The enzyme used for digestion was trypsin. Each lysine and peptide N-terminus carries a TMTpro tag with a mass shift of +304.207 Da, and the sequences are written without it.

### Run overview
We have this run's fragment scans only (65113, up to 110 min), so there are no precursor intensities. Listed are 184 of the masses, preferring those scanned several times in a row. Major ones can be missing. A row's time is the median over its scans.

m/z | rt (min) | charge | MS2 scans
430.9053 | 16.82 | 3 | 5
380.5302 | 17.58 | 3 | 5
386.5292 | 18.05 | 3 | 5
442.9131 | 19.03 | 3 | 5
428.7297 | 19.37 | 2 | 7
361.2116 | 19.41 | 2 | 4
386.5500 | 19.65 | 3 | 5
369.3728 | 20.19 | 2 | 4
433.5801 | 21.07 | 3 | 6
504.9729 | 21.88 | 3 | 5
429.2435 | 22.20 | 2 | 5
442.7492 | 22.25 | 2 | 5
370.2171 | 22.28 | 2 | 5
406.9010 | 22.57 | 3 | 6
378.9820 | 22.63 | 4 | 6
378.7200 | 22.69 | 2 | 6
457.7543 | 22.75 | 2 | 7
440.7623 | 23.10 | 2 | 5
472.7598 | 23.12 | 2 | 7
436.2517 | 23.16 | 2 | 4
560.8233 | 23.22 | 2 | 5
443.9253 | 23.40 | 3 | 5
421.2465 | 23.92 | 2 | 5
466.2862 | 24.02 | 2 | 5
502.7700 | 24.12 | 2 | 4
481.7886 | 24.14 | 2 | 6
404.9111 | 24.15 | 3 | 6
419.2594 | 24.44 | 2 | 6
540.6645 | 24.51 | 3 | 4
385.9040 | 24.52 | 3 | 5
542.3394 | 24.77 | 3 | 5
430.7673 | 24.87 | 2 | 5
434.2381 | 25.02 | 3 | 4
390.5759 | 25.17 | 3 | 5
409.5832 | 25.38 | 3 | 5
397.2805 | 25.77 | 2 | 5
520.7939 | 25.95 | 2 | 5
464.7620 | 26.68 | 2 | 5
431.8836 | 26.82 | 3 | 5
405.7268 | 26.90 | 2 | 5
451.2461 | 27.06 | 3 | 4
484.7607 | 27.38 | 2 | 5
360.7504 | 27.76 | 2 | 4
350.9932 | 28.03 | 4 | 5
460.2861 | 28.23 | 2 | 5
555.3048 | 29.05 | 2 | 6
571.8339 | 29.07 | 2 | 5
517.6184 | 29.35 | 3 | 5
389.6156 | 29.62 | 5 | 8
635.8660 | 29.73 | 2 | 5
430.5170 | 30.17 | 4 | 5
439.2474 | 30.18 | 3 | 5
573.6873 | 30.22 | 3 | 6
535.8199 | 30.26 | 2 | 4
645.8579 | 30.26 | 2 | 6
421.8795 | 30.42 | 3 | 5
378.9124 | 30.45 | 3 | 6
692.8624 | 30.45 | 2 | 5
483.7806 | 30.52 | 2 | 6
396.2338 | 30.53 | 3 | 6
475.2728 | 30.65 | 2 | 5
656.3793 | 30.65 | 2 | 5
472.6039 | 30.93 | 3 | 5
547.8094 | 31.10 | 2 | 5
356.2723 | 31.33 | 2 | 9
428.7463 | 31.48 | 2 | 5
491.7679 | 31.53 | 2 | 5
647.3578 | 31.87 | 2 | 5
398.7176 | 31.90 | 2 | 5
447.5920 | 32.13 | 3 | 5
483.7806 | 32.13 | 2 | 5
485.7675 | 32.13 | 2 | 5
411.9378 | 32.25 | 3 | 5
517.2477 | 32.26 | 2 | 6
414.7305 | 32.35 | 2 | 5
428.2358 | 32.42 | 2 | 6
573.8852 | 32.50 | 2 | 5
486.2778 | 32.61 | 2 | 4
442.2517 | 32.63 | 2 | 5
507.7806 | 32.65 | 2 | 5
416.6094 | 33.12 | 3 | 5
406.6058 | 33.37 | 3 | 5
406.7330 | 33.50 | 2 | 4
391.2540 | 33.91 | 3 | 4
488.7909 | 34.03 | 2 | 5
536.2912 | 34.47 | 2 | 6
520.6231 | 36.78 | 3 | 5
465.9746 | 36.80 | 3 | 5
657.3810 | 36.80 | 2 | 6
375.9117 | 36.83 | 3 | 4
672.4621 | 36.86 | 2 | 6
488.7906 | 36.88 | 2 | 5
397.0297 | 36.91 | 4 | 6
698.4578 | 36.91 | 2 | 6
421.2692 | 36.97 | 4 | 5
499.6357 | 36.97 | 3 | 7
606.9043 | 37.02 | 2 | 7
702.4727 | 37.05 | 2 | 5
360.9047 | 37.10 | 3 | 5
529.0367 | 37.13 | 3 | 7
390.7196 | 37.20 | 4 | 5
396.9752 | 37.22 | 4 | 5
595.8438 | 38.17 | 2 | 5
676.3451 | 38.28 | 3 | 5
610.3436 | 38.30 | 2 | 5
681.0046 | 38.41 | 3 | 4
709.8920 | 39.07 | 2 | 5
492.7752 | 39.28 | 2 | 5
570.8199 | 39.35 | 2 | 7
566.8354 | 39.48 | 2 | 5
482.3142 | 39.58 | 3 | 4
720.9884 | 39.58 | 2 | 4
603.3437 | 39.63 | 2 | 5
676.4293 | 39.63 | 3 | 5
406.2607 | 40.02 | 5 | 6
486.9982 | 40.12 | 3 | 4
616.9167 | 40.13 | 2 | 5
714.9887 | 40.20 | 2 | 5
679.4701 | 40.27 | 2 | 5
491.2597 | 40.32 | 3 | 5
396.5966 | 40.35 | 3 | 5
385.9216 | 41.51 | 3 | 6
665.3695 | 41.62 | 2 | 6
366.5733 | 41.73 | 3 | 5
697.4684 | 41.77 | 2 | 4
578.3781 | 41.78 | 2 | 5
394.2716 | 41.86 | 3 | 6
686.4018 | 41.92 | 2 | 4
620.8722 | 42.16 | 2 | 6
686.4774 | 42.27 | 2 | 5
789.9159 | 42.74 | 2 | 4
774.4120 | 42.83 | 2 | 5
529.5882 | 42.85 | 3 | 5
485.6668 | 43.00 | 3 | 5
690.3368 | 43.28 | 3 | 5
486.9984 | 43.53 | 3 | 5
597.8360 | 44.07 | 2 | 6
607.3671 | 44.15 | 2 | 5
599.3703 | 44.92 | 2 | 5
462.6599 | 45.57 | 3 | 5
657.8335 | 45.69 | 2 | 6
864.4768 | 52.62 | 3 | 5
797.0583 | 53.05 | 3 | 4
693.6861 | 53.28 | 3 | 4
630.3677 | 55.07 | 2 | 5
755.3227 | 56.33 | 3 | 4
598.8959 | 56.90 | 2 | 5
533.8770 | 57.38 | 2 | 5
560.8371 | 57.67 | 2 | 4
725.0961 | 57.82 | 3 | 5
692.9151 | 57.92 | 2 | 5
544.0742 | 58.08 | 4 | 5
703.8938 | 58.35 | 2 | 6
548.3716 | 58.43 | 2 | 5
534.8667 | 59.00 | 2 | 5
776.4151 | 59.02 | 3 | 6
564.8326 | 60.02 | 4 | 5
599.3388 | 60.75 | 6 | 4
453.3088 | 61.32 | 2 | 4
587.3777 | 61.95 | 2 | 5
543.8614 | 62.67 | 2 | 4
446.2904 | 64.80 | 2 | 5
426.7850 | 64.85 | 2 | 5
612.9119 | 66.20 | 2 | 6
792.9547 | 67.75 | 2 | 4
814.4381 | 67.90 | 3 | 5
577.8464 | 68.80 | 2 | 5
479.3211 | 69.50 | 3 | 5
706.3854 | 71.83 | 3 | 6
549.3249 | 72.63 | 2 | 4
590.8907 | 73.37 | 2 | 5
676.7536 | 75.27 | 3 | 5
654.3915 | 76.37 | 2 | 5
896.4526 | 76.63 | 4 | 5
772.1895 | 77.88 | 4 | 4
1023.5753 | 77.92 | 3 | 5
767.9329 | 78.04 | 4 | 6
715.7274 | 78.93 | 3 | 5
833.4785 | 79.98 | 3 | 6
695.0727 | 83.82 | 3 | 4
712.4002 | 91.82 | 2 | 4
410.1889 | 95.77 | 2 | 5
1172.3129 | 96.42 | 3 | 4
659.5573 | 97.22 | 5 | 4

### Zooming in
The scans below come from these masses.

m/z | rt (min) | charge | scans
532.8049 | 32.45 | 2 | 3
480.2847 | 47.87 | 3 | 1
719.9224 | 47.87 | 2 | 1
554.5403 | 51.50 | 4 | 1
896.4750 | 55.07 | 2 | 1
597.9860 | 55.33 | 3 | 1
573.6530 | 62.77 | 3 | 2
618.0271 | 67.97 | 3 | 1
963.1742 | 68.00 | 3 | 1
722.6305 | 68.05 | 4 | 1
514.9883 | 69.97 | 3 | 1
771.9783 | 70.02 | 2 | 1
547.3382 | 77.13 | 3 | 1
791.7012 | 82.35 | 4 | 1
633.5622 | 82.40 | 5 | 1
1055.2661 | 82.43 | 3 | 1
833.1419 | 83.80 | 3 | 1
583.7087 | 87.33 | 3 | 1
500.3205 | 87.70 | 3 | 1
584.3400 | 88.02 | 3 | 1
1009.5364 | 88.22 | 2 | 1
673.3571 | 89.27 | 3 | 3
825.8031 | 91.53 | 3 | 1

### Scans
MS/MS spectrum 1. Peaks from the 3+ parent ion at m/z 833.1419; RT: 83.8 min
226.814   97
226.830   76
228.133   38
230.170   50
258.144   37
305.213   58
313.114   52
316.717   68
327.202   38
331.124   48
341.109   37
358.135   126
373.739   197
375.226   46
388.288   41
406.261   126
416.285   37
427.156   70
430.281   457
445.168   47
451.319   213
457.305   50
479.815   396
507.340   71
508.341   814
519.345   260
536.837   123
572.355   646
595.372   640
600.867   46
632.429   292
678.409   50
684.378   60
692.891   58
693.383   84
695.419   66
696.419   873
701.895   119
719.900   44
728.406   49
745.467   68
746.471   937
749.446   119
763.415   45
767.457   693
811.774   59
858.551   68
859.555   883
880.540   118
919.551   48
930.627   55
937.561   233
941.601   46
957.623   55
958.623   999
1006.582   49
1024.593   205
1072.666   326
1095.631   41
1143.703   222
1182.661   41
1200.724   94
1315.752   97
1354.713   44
What it could be:
1. TILNLVNAGN[Deamidated]SASGLATSGK, 0.99
Fragment ions:
- b6, 958.623
- b4, 746.471
- b5, 859.555
- y4, 696.419
- y2, 508.341
- y5, 767.457
- y3, 595.372
- b7, 1072.666
- b3, 632.429
- b2, 519.345
- y7, 937.561
- b8, 1143.703
- y1, 451.319
- y8, 1024.593
- b1, 406.261
- NAGN[Deamidated] internal, 358.135
- y5-H2O, 749.446
- y6, 880.540
- b10, 1315.752
- b9, 1200.724
- whole tag, 305.213
- a6, 930.627
- y4-H2O, 678.409
- y8-H2O, 1006.582
- y7-H2O, 919.551
- AGN[Deamidated]S internal, 331.124
- y5-H2O(2+), 375.226
- b6-NH3, 941.601
- y12, 1354.713
- y10, 1182.661
- y9, 1095.631
- LN internal, 228.133
- NLV internal, 327.202
- SGL internal, 258.144

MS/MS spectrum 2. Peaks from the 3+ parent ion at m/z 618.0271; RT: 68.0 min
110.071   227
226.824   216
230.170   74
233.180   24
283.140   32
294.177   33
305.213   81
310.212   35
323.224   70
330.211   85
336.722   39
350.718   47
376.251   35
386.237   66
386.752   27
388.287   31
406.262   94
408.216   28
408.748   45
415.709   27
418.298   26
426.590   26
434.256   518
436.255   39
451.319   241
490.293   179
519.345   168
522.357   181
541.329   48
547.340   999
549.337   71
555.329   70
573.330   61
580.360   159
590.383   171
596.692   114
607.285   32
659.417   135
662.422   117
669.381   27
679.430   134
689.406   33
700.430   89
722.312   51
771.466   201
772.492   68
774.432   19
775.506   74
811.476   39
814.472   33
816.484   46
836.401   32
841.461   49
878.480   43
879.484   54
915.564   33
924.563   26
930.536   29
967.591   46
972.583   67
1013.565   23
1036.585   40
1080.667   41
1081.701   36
What it could be:
1. MILLM[Oxidation]GGHVEK, 0.99
Fragment ions:
- y1, 451.319
- immonium H, 110.071
- y2, 580.360
- y3, 679.430
- b3, 662.422
- parent-CH4SO(3+), 596.692
- whole tag, 305.213
- b4, 775.506
- b2, 549.337
- b7-CH4SO, 972.583
- y4, 816.484
- y4(2+), 408.748
- b7, 1036.585
- b1, 436.255
- b6-CH4SO, 915.564
- y6, 930.536
- y7-CH4SO, 1013.565
Likely co-fragmented peptide: ANPIAPVIIHAK (3+, m/z 618.06): b2 490.293, y2 522.357, y3 659.417, b4 700.430, b5 771.466, b7 967.591, b8 1080.667, y7 1081.701

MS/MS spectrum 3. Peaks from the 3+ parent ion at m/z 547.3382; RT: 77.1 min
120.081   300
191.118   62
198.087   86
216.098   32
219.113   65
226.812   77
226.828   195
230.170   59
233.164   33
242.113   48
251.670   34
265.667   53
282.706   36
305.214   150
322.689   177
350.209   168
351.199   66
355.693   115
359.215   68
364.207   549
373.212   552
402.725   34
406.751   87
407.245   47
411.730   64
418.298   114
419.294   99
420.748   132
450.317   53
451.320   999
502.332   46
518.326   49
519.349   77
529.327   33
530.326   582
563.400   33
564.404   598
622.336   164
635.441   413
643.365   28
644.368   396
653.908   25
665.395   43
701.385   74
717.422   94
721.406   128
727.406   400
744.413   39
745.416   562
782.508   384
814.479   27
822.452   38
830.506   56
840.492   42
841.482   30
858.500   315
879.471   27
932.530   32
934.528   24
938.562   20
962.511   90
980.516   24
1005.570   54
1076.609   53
What it could be:
1. PQNTLFAIK, 0.99
Fragment ions:
- y1, 451.320
- y2, 564.404
- b2, 530.326
- b4, 745.416
- y3, 635.441
- b4-H2O, 727.406
- b3, 644.368
- y4, 782.508
- b5, 858.500
- immonium F, 120.081
- whole tag, 305.214
- a4, 717.422
- NT-H2O internal, 198.087
- FA internal, 219.113
- FA-CO internal, 191.118
- a5, 830.506
- b6, 1005.570
- b7, 1076.609
- a2, 502.332
- b5-H2O, 840.492
- y2(2+), 282.706
- NT internal, 216.098

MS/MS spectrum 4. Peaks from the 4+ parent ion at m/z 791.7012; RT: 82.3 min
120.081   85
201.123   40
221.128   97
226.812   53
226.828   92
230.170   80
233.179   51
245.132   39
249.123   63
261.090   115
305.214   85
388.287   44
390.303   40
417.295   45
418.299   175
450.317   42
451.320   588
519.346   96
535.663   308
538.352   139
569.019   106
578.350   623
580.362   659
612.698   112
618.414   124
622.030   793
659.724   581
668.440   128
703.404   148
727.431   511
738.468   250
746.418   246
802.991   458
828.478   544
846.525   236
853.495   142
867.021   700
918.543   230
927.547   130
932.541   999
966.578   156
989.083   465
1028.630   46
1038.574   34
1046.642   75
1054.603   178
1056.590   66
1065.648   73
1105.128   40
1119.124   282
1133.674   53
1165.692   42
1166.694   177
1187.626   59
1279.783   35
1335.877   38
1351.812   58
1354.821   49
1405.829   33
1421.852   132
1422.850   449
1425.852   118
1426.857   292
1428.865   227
What it could be:
1. FKRPVVPGDQMIMEVTFEK, 0.99
Fragment ions:
- b11(2+), 932.541
- b11(3+), 622.030
- b10(2+), 867.021
- y2, 580.362
- b10(3+), 578.350
- y1, 451.320
- b12(3+), 659.724
- y4, 828.478
- y3, 727.431
- b12(2+), 989.083
- b9(2+), 802.991
- b9(3+), 535.663
- b14(2+), 1119.124
- b14(3+), 746.418
- b13(2+), 1054.603
- b13(3+), 703.404
- y5, 927.547
- b6(2+), 668.440
- ME internal, 261.090
- TF-CO internal, 221.128
- whole tag, 305.214
- immonium F, 120.081
- y6, 1056.590
- TF internal, 249.123
- y7, 1187.626
- VT internal, 201.123
- MI internal, 245.132
- b6, 1335.877
- y6-H2O, 1038.574
Likely co-fragmented peptide: LTVLDSLSK (2+, m/z 792.50): b2 519.346, y2 538.352, b3 618.414, y4 738.468, b5 846.525, y5 853.495, y6 966.578, b7 1046.642, y7 1065.648, b8 1133.674, y8 1166.694

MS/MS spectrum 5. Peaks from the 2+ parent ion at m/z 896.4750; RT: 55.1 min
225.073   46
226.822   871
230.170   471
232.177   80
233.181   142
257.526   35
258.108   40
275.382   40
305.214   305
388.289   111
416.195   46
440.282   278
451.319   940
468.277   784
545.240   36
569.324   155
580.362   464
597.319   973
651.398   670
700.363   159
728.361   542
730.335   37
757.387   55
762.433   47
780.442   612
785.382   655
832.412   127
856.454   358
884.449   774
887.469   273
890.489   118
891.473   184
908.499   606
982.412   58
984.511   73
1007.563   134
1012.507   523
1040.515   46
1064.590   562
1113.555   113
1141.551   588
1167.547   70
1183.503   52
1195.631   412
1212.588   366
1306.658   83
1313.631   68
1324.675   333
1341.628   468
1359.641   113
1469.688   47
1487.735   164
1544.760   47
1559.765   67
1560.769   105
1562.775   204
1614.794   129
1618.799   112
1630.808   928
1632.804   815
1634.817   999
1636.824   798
What it could be:
1. YEMGVQEAEK, 0.99
Fragment ions:
- b2, 597.319
- y1, 451.319
- b1, 468.277
- b5, 884.449
- y3, 651.398
- b4, 785.382
- y4, 780.442
- y5, 908.499
- b7, 1141.551
- y7, 1064.590
- b3, 728.361
- b6, 1012.507
- b9, 1341.628
- y2, 580.362
- y8, 1195.631
- b8, 1212.588
- a5, 856.454
- y9, 1324.675
- whole tag, 305.214
- a1, 440.282
- parent-H2O(2+), 887.469
- y5-NH3, 891.473
- a3, 700.363
- a2, 569.324
- y6, 1007.563
- y5-H2O, 890.489
- a7, 1113.555
- y9-H2O, 1306.658
- a6, 984.511
- a9, 1313.631
- a4, 757.387
- y4-H2O, 762.433
- MGVQ internal, 416.195
- QE internal, 258.108

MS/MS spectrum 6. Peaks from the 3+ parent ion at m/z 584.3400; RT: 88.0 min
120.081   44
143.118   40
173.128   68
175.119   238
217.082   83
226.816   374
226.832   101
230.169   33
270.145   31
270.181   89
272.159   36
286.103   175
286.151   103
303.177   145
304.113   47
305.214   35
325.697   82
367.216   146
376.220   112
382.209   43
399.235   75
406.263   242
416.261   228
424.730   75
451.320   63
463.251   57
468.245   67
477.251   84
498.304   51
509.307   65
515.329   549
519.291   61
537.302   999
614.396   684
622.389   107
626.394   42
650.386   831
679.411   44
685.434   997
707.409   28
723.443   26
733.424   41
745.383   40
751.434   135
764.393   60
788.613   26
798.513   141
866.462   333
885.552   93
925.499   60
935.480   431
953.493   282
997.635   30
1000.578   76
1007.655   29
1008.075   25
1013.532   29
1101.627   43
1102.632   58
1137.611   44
What it could be:
1. TMITDSLAVVLQR, 0.99
Fragment ions:
- b2, 537.302
- y6, 685.434
- b3, 650.386
- y5, 614.396
- y4, 515.329
- b6-H2O, 935.480
- b5, 866.462
- b6, 953.493
- b1, 406.263
- y1, 175.119
- y3, 416.261
- TDS-H2O internal, 286.103
- y2, 303.177
- y7, 798.513
- b4, 751.434
- a3, 622.389
- y2-NH3, 286.151
- y8, 885.552
- AVV internal, 270.181
- TD internal, 217.082
- y9, 1000.578
- y3-NH3, 399.235
- a2, 509.307
- b2-H2O, 519.291
- a6, 925.499
- y10 iso1, 1102.632
- y4-NH3, 498.304
- TDS internal, 304.113
- b8, 1137.611
- y10, 1101.627
- b4-H2O, 733.424
- SLA internal, 272.159
- whole tag, 305.214
- a4, 723.443

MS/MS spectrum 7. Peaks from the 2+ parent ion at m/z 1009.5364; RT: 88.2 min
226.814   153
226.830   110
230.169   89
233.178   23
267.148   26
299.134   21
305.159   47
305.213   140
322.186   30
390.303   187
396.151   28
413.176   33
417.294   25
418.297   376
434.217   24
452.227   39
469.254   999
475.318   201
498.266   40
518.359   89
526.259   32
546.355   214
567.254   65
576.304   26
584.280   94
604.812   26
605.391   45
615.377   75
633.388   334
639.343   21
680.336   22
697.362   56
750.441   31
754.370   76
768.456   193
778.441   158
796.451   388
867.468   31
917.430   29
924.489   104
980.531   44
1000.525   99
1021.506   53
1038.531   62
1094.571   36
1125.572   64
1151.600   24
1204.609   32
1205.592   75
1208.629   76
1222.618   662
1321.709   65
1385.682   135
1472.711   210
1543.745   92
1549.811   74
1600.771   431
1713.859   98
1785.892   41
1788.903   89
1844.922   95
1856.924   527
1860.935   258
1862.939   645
What it could be:
1. LGASYPSNGGIIDFFR, 0.99
Fragment ions:
- y3, 469.254
- y11, 1222.618
- y15, 1600.771
- b5, 796.451
- b1, 418.297
- b4, 633.388
- b3, 546.355
- y13, 1472.711
- b2, 475.318
- a5, 768.456
- a1, 390.303
- b5-H2O, 778.441
- whole tag, 305.213
- y12, 1385.682
- y8, 924.489
- parent-H2O(2+), 1000.525
- y4, 584.280
- y14, 1543.745
- a3, 518.359
- b10, 1208.629
- y11-NH3, 1205.592
- b4-H2O, 615.377
- b13, 1549.811
- y4-NH3, 567.254
- b11, 1321.709
- y10, 1125.572
- y9, 1038.531
- y5, 697.362
- y9-NH3, 1021.506
- y2-NH3, 305.159
- a4, 605.391
- b7, 980.531
- y3-NH3, 452.227
- b8, 1094.571
- PSNGG internal, 413.176
- PSNGGI internal, 526.259
- y11-H2O, 1204.609
- y7, 867.468
- y2, 322.186
- b9, 1151.600
- y5-NH3, 680.336
- PSN internal, 299.134

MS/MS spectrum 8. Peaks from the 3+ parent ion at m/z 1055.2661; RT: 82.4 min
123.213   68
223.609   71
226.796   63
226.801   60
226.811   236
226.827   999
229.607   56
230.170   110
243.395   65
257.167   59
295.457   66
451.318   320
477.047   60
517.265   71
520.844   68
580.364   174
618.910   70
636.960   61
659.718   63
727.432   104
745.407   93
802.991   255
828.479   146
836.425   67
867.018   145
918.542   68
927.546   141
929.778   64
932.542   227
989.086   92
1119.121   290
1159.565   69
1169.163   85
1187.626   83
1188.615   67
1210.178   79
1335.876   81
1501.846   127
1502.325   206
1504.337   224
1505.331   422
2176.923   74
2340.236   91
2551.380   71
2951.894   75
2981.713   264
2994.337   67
Same neutral mass as scan 4, in a different charge state and at about the same time. Shared peaks include scan 4's b12(2+), b14(2+), y1, y2, y3, y4, y5 and y7.
What it could be:
1. FKRPVVPGDQMIMEVTFEK, 0.99
Fragment ions:
- y1, 451.318
- b14(2+), 1119.121
- b9(2+), 802.991
- b11(2+), 932.542
- y2, 580.364
- y4, 828.479
- b10(2+), 867.018
- y5, 927.546
- y3, 727.432
- b12(2+), 989.086
- y7, 1187.626
- b6, 1335.876
- b16-H2O(2+), 1210.178
- b5(2+), 618.910
- b3(2+), 520.844

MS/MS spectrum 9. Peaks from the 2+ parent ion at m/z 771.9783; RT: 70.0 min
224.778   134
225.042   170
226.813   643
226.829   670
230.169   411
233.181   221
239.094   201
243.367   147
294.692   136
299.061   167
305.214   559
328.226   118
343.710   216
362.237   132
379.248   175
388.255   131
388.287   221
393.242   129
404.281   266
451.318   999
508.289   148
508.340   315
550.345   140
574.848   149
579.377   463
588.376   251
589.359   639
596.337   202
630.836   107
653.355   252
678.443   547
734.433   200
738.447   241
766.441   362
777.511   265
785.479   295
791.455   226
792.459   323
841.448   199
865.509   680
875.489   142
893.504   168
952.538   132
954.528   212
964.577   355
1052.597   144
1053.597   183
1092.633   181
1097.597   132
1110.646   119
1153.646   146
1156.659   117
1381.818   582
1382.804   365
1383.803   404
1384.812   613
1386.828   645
What it could be:
1. GFSGLVVQK, 0.99
Fragment ions:
- y1, 451.318
- b6, 865.509
- whole tag, 305.214
- y3, 678.443
- y2, 579.377
- b5, 766.441
- b7, 964.577
- y4, 777.511
- b4, 653.355
- a5, 738.447
- b3, 596.337
- b8, 1092.633
- b1, 362.237

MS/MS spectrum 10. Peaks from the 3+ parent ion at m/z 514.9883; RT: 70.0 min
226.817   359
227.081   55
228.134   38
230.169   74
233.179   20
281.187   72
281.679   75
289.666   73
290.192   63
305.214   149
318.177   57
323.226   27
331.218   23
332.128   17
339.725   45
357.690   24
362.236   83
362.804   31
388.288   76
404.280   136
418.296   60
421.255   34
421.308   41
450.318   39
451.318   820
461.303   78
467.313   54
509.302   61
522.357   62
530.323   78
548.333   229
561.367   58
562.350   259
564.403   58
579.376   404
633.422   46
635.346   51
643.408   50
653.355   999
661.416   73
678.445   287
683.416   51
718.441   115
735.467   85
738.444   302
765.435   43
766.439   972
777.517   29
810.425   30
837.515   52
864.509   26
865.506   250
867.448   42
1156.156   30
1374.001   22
Same neutral mass as scan 9, in a different charge state and at about the same time. Recurring here: scan 9's b1, b4, b5, b6, y1, y2, y3 and y4.
What it could be:
1. GFSGLVVQK, 0.99
Fragment ions:
- b4, 653.355
- b5, 766.439
- y1, 451.318
- y2, 579.376
- a5, 738.444
- y3, 678.445
- y2-NH3, 562.350
- b6, 865.506
- whole tag, 305.214
- b1, 362.236
- y2-NH3(2+), 281.679
- y3-NH3, 661.416
- y2(2+), 290.192
- b2, 509.302
- y2-H2O, 561.367
- a6, 837.515
- b4-H2O, 635.346
- y3(2+), 339.725
- VQ internal, 228.134
- y4, 777.517

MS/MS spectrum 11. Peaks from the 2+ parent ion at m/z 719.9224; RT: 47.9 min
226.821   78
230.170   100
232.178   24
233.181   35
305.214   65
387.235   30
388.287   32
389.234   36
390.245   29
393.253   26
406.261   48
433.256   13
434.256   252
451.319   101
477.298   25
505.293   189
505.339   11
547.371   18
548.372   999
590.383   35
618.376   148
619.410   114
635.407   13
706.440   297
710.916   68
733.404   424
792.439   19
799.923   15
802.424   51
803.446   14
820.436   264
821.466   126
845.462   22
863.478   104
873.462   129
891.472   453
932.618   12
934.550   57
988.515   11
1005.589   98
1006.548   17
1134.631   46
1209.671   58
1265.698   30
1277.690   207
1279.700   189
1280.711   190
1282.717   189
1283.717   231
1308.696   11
What it could be:
1. EALDSAPK, 0.99
Fragment ions:
- y2, 548.372
- b6, 891.472
- b4, 733.404
- y4, 706.440
- b5, 820.436
- b1, 434.256
- b2, 505.293
- b3, 618.376
- b6-H2O, 873.462
- y5, 821.466
- y3, 619.410
- a6, 863.478
- y1, 451.319
- y7, 1005.589
- parent-H2O(2+), 710.916
- whole tag, 305.214
- y6, 934.550
- b5-H2O, 802.424
- a1, 406.261
- a3, 590.383
- a2, 477.298
- a5, 792.439

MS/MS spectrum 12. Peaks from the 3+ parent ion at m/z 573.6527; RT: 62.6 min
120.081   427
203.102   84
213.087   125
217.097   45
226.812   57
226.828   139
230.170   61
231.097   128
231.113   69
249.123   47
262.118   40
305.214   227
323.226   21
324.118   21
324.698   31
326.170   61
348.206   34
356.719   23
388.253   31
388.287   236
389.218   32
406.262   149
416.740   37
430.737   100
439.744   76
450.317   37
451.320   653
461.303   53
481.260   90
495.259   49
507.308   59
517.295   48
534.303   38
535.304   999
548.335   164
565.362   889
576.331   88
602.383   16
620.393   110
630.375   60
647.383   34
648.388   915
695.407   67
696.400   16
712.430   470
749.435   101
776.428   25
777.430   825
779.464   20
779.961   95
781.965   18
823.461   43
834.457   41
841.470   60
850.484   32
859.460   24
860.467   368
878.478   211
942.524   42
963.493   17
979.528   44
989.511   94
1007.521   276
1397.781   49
What it could be:
1. TELETEFNK, 0.99
Fragment ions:
- b2, 535.304
- b3, 648.388
- y2, 565.362
- b4, 777.430
- y1, 451.320
- y3, 712.430
- immonium F, 120.081
- b5-H2O, 860.467
- b6, 1007.521
- whole tag, 305.214
- b5, 878.478
- y2-NH3, 548.335
- b1, 406.262
- ET internal, 231.097
- ET-H2O internal, 213.087
- a3, 620.393
- a4, 749.435
- b6-H2O, 989.511
- ET-CO internal, 203.102
- y3-NH3, 695.407
- y4, 841.470
- b3-H2O, 630.375
- a2, 507.308
- b2-H2O, 517.295
- a6, 979.528
- y4-H2O, 823.461
- y5, 942.524
- FN internal, 262.118
- y3-NH3(2+), 348.206
- a5, 850.484
- y3(2+), 356.719

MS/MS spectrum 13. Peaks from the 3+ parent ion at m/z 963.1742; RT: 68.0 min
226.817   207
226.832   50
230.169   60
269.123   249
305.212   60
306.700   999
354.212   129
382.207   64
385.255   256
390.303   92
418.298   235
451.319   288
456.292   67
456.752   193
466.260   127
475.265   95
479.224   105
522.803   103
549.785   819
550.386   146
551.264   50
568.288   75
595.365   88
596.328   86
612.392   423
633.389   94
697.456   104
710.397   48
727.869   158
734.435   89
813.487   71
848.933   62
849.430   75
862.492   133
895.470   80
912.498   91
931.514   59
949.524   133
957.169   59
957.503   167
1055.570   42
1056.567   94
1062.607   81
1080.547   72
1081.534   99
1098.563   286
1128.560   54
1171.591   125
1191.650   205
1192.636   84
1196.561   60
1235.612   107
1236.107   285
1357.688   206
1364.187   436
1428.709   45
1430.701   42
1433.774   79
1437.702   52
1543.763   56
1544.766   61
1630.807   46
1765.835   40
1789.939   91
What it could be:
1. ISQTQSLEIELQDGEGGADARPLR, 0.99
Fragment ions:
- y5(2+), 306.700
- y11(2+), 549.785
- y5, 612.392
- y11, 1098.563
- y23(2+) iso1, 1236.107
- y3, 385.255
- b1, 418.298
- b8, 1191.650
- y9(2+), 456.752
- parent-NH3(3+), 957.503
- y14(2+), 727.869
- b5, 862.492
- b6, 949.524
- y23(2+), 1235.612
- y11-NH3, 1081.534
- b3, 633.389
- a1, 390.303
- b13, 1789.939
- y9, 912.498
- b4, 734.435
- y5-NH3, 595.365
- b7, 1062.607
- y9-NH3, 895.470
- b10, 1433.774
- y16(2+) iso1, 849.430
- y11-H2O, 1080.547
- y16(2+), 848.933
- y12-NH3, 1196.561
- whole tag, 305.212
- b6-H2O, 931.514
- parent-H2O(3+), 957.169
- y14-NH3, 1437.702
- y6-NH3, 710.397

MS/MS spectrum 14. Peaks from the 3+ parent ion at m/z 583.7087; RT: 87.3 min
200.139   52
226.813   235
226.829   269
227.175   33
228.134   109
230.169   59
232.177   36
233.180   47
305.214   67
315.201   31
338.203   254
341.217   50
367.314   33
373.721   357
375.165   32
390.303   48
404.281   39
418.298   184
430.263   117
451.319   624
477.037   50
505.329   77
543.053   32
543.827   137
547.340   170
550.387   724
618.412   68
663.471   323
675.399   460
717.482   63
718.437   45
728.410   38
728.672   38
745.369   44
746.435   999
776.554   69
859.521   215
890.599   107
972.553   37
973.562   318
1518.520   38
What it could be:
1. IEQAINILVK, 0.99
Fragment ions:
- b4, 746.435
- y2, 550.387
- y1, 451.319
- b3, 675.399
- y3, 663.471
- b6, 973.562
- b5, 859.521
- b1, 418.298
- b2, 547.340
- IN internal, 228.134
- y5, 890.599
- y4, 776.554
- whole tag, 305.214
- IN-CO internal, 200.139
- INI internal, 341.217
- a1, 390.303
- a4, 718.437
- IL internal, 227.175

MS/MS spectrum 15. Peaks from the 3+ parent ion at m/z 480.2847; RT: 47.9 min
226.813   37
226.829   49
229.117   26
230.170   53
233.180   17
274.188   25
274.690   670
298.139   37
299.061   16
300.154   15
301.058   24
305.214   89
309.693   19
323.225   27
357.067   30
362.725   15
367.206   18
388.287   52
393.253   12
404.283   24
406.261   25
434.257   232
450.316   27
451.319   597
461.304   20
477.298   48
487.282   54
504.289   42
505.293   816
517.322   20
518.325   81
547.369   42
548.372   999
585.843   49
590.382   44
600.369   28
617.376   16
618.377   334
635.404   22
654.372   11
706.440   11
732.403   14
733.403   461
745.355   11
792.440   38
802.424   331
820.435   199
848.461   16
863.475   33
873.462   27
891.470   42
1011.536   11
Same neutral mass as scan 11, in a different charge state and at about the same time. Recurring here: scan 11's b2, b3, b4, b5, b6, y1, y2 and y4.
What it could be:
1. EALDSAPK, 0.99
Fragment ions:
- y2, 548.372
- b2, 505.293
- y2(2+), 274.690
- y1, 451.319
- b4, 733.403
- b3, 618.377
- b5-H2O, 802.424
- b1, 434.257
- b5, 820.435
- whole tag, 305.214
- b2-H2O, 487.282
- a2, 477.298
- a3, 590.382
- b6, 891.470
- a5, 792.440
- a6, 863.475
- b3-H2O, 600.369
- b6-H2O, 873.462
- LD internal, 229.117
- a1, 406.261
- ALD internal, 300.154
- y4, 706.440

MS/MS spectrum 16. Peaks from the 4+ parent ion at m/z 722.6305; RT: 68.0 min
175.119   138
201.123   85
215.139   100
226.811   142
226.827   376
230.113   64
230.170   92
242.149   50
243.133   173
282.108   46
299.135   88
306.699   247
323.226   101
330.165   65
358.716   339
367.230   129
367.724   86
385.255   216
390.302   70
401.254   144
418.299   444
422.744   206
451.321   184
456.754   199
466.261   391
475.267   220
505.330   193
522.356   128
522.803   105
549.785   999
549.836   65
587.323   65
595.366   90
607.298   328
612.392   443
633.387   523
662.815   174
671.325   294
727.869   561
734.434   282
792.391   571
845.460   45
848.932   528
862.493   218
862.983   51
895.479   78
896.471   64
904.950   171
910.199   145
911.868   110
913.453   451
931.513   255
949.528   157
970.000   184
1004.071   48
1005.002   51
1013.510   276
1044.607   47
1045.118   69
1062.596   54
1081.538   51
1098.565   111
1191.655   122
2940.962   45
Same neutral mass as scan 13, in a different charge state and at about the same time. Shared peaks include that scan's y3, y5, y5(2+), y9(2+), y11, y11(2+), y14(2+) and y16(2+).
What it could be:
1. ISQTQSLEIELQDGEGGADARPLR, 0.99
Fragment ions:
- y11(2+), 549.785
- y15(2+), 792.391
- y14(2+), 727.869
- y16(2+), 848.932
- b3, 633.387
- y17(2+), 913.453
- b1, 418.299
- y5, 612.392
- y12(2+), 607.298
- y13(2+), 671.325
- b4, 734.434
- y19(2+), 1013.510
- b6-H2O, 931.513
- y5(2+), 306.699
- b5, 862.493
- y3, 385.255
- y9(2+), 456.754
- b2, 505.330
- y18(2+), 970.000
- y13-NH3(2+), 662.815
- LE internal, 243.133
- b6, 949.528
- y1, 175.119
- b8, 1191.655
- y11, 1098.565
- LE-CO internal, 215.139
- y5-NH3, 595.366
- SL internal, 201.123
- y9-NH3, 895.479
- a1, 390.302
- SLE internal, 330.165
- QT internal, 230.113
- y11-NH3, 1081.538
- y19-NH3(2+), 1005.002
- LQ internal, 242.149
- b7-H2O, 1044.607
- b5-NH3, 845.460

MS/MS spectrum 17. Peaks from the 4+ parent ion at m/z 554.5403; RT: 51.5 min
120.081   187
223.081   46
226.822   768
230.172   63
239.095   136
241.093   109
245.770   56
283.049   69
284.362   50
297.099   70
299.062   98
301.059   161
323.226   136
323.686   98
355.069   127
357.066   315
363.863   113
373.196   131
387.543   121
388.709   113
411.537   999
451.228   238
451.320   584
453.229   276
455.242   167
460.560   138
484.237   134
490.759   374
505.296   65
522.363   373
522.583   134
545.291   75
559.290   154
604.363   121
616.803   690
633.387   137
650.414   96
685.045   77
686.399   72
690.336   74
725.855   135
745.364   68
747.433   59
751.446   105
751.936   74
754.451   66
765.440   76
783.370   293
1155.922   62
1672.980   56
What it could be:
1. GERFDAHDFADQAK, 0.99
Fragment ions:
- b8(3+), 411.537
- b8(2+), 616.803
- y1, 451.320
- b6(2+), 490.759
- y2, 522.363
- b11(2+), 783.370
- immonium F, 120.081
- b5(2+), 455.242
- b7(2+), 559.290
- b9(3+), 460.560
- y3-NH3, 633.387
- b10(2+), 725.855
- b11(3+), 522.583
- b10(3+), 484.237
- b7(3+), 373.196
- y3, 650.414
- y4, 765.440
- b9(2+), 690.336
- y4-H2O, 747.433

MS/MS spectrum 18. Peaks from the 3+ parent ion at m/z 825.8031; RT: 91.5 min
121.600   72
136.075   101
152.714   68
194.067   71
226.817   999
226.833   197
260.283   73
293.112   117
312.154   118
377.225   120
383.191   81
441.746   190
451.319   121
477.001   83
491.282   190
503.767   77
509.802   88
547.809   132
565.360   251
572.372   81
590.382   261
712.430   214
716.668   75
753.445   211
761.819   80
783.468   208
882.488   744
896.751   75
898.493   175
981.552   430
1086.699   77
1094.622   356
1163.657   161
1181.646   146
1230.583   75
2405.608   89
What it could be:
1. ATLYEVISLSPVDAFNK, 0.99
Fragment ions:
- b5, 882.488
- b6, 981.552
- b3, 590.382
- y2, 565.360
- y3, 712.430
- b4, 753.445
- y4, 783.468
- y5, 898.493
- b8-H2O, 1163.657
- y8, 1181.646
- y7(2+), 547.809
- y1, 451.319
- PVD internal, 312.154
- YE internal, 293.112
- immonium Y, 136.075
- b3-H2O, 572.372
- PVDA internal, 383.191

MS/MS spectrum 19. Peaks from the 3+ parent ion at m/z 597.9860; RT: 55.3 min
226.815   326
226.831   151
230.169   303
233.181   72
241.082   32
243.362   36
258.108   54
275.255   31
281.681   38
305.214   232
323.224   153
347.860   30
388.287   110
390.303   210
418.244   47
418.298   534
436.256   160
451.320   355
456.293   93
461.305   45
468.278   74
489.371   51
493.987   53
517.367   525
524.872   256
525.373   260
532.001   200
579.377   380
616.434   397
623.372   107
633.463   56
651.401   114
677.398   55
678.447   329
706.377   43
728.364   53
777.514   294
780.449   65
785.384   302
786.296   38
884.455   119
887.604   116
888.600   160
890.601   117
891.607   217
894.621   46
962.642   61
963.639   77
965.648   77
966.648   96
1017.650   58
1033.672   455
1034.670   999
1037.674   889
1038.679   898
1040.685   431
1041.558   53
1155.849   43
Same neutral mass as scan 5, in a different charge state and at about the same time. Recurring here: that scan's b1, b3, b4, b5, y1, y3 and y4.
What it could be:
1. YEMGVQEAEK, 0.90
Fragment ions:
- y1, 451.320
- b4, 785.384
- whole tag, 305.214
- b5, 884.455
- y3, 651.401
- b1, 468.278
- y4, 780.449
- b3, 728.364
- y2-H2O(2+), 281.681

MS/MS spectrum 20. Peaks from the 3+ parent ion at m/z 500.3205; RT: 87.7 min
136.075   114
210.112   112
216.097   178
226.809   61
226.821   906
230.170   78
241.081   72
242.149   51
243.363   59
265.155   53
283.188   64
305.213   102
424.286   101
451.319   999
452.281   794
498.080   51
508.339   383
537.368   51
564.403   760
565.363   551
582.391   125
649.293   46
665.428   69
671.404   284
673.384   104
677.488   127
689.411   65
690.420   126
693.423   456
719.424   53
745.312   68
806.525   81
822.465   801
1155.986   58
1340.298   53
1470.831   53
What it could be:
1. FLQEILK, 0.99
Fragment ions:
- y1, 451.319
- b4, 822.465
- b1, 452.281
- y2, 564.403
- b2, 565.363
- b3, 693.423
- y3, 677.488
- whole tag, 305.213
- a1, 424.286
- y4, 806.525
- a3, 665.428
- LQ internal, 242.149
- a2, 537.368

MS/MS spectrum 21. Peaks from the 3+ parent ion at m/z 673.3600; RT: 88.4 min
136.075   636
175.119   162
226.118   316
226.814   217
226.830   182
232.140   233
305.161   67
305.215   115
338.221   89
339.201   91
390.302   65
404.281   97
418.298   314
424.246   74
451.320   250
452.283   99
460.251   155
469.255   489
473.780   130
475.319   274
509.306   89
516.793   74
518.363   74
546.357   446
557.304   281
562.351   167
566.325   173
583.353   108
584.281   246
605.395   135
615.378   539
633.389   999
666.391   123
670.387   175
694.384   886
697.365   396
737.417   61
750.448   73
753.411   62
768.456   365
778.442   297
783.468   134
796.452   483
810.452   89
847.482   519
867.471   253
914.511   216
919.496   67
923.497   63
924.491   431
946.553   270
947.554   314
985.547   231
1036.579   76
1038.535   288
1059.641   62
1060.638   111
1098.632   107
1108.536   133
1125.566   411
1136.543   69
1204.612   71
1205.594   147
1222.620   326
The same neutral mass as scan 7, in a different charge state and at about the same time. Shared peaks include that scan's y3, y4, y5, y7, y8, y9, y10 and y11.
What it could be:
1. LGASYPSNGGIIDFFR, 0.99
Fragment ions:
- b4, 633.389
- immonium Y, 136.075
- b4-H2O, 615.378
- y3, 469.255
- b5, 796.452
- b3, 546.357
- y8, 924.491
- y10, 1125.566
- y5, 697.365
- a5, 768.456
- y11, 1222.620
- b1, 418.298
- b5-H2O, 778.442
- y9, 1038.535
- b2, 475.319
- y7, 867.471
- y4, 584.281
- y1, 175.119
- y11-NH3, 1205.594
- a4, 605.395
- y10-NH3, 1108.536
- whole tag, 305.215
- y6, 810.452
- a3, 518.363
- y11-H2O, 1204.612
- y2-NH3, 305.161
- a1, 390.302

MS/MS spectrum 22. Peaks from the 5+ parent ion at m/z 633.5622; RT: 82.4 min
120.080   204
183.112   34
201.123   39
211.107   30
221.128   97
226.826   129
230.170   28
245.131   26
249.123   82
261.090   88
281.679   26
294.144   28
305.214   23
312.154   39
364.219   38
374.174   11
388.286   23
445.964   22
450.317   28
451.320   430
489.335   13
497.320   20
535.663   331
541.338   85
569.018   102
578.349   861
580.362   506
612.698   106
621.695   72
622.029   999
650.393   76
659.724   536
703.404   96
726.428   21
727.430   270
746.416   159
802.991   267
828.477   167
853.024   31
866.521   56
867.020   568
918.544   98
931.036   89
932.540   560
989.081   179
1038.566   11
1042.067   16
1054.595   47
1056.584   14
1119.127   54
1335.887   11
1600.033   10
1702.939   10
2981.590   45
The same neutral mass as scan 4, at another charge and at about the same time. The peaks in common include that scan's b13(3+), b14(2+), b14(3+), y1, y2, y3, y4 and y6.
What it could be:
1. FKRPVVPGDQMIMEVTFEK, 0.99
Fragment ions:
- b11(3+), 622.029
- b10(3+), 578.349
- b10(2+), 867.020
- b11(2+), 932.540
- b12(3+), 659.724
- y2, 580.362
- y1, 451.320
- b9(3+), 535.663
- y3, 727.430
- b9(2+), 802.991
- immonium F, 120.080
- b12(2+), 989.081
- y4, 828.477
- b14(3+), 746.416
- TF-CO internal, 221.128
- b13(3+), 703.404
- ME internal, 261.090
- TF internal, 249.123
- b14(2+), 1119.127
- b13(2+), 1054.595
- VT internal, 201.123
- y3(2+), 364.219
- VT-H2O internal, 183.112
- y2-H2O(2+), 281.679
- MI internal, 245.131
- whole tag, 305.214
- b6(3+), 445.964
- b8(3+), 497.320
- y6, 1056.584
- IME internal, 374.174

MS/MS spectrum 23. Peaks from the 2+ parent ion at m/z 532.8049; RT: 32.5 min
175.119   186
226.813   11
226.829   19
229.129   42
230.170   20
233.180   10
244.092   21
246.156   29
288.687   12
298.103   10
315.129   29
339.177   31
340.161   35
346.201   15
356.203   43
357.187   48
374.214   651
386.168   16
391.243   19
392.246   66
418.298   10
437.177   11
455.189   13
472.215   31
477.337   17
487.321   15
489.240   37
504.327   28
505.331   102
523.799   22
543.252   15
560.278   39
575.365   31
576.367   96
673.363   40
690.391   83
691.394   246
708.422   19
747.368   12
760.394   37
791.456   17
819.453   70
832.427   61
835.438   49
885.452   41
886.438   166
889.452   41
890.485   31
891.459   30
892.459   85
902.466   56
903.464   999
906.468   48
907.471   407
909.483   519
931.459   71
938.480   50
What it could be:
1. SIADQAR, 0.99
Fragment ions:
- y3, 374.214
- b4, 691.394
- y1, 175.119
- b2, 505.331
- b3, 576.367
- b5, 819.453
- b1, 392.246
- y3-NH3, 357.187
- y3-H2O, 356.203
- y2-NH3, 229.129
- y6, 673.363
- y5, 560.278
- y4, 489.240
- b6, 890.485
- y4-NH3, 472.215
- y2, 246.156
- ADQ internal, 315.129
- parent-H2O(2+), 523.799
- a5, 791.456
- a2, 477.337
- ADQA internal, 386.168
- y5-NH3, 543.252
- b2-H2O, 487.321

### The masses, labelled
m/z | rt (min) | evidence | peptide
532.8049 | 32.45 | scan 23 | SIADQAR
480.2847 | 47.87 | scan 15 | EALDSAPK
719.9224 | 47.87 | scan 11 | EALDSAPK
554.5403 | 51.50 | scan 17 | GERFDAHDFADQAK
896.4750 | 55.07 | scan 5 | YEMGVQEAEK
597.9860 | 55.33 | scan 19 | YEMGVQEAEK
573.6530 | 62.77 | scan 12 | TELETEFNK
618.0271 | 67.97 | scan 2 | MILLM[Oxidation]GGHVEK
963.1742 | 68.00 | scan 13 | ISQTQSLEIELQDGEGGADARPLR
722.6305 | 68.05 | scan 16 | ISQTQSLEIELQDGEGGADARPLR
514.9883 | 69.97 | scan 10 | GFSGLVVQK
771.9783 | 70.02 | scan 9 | GFSGLVVQK
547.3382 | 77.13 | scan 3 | PQNTLFAIK
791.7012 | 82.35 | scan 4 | FKRPVVPGDQMIMEVTFEK
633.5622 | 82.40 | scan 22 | FKRPVVPGDQMIMEVTFEK
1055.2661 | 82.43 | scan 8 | FKRPVVPGDQMIMEVTFEK
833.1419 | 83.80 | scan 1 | TILNLVNAGN[Deamidated]SASGLATSGK
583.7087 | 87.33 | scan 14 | IEQAINILVK
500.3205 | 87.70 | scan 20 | FLQEILK
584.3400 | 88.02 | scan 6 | TMITDSLAVVLQR
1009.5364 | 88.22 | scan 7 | LGASYPSNGGIIDFFR
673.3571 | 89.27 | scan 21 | LGASYPSNGGIIDFFR
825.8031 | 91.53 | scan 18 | ATLYEVISLSPVDAFNK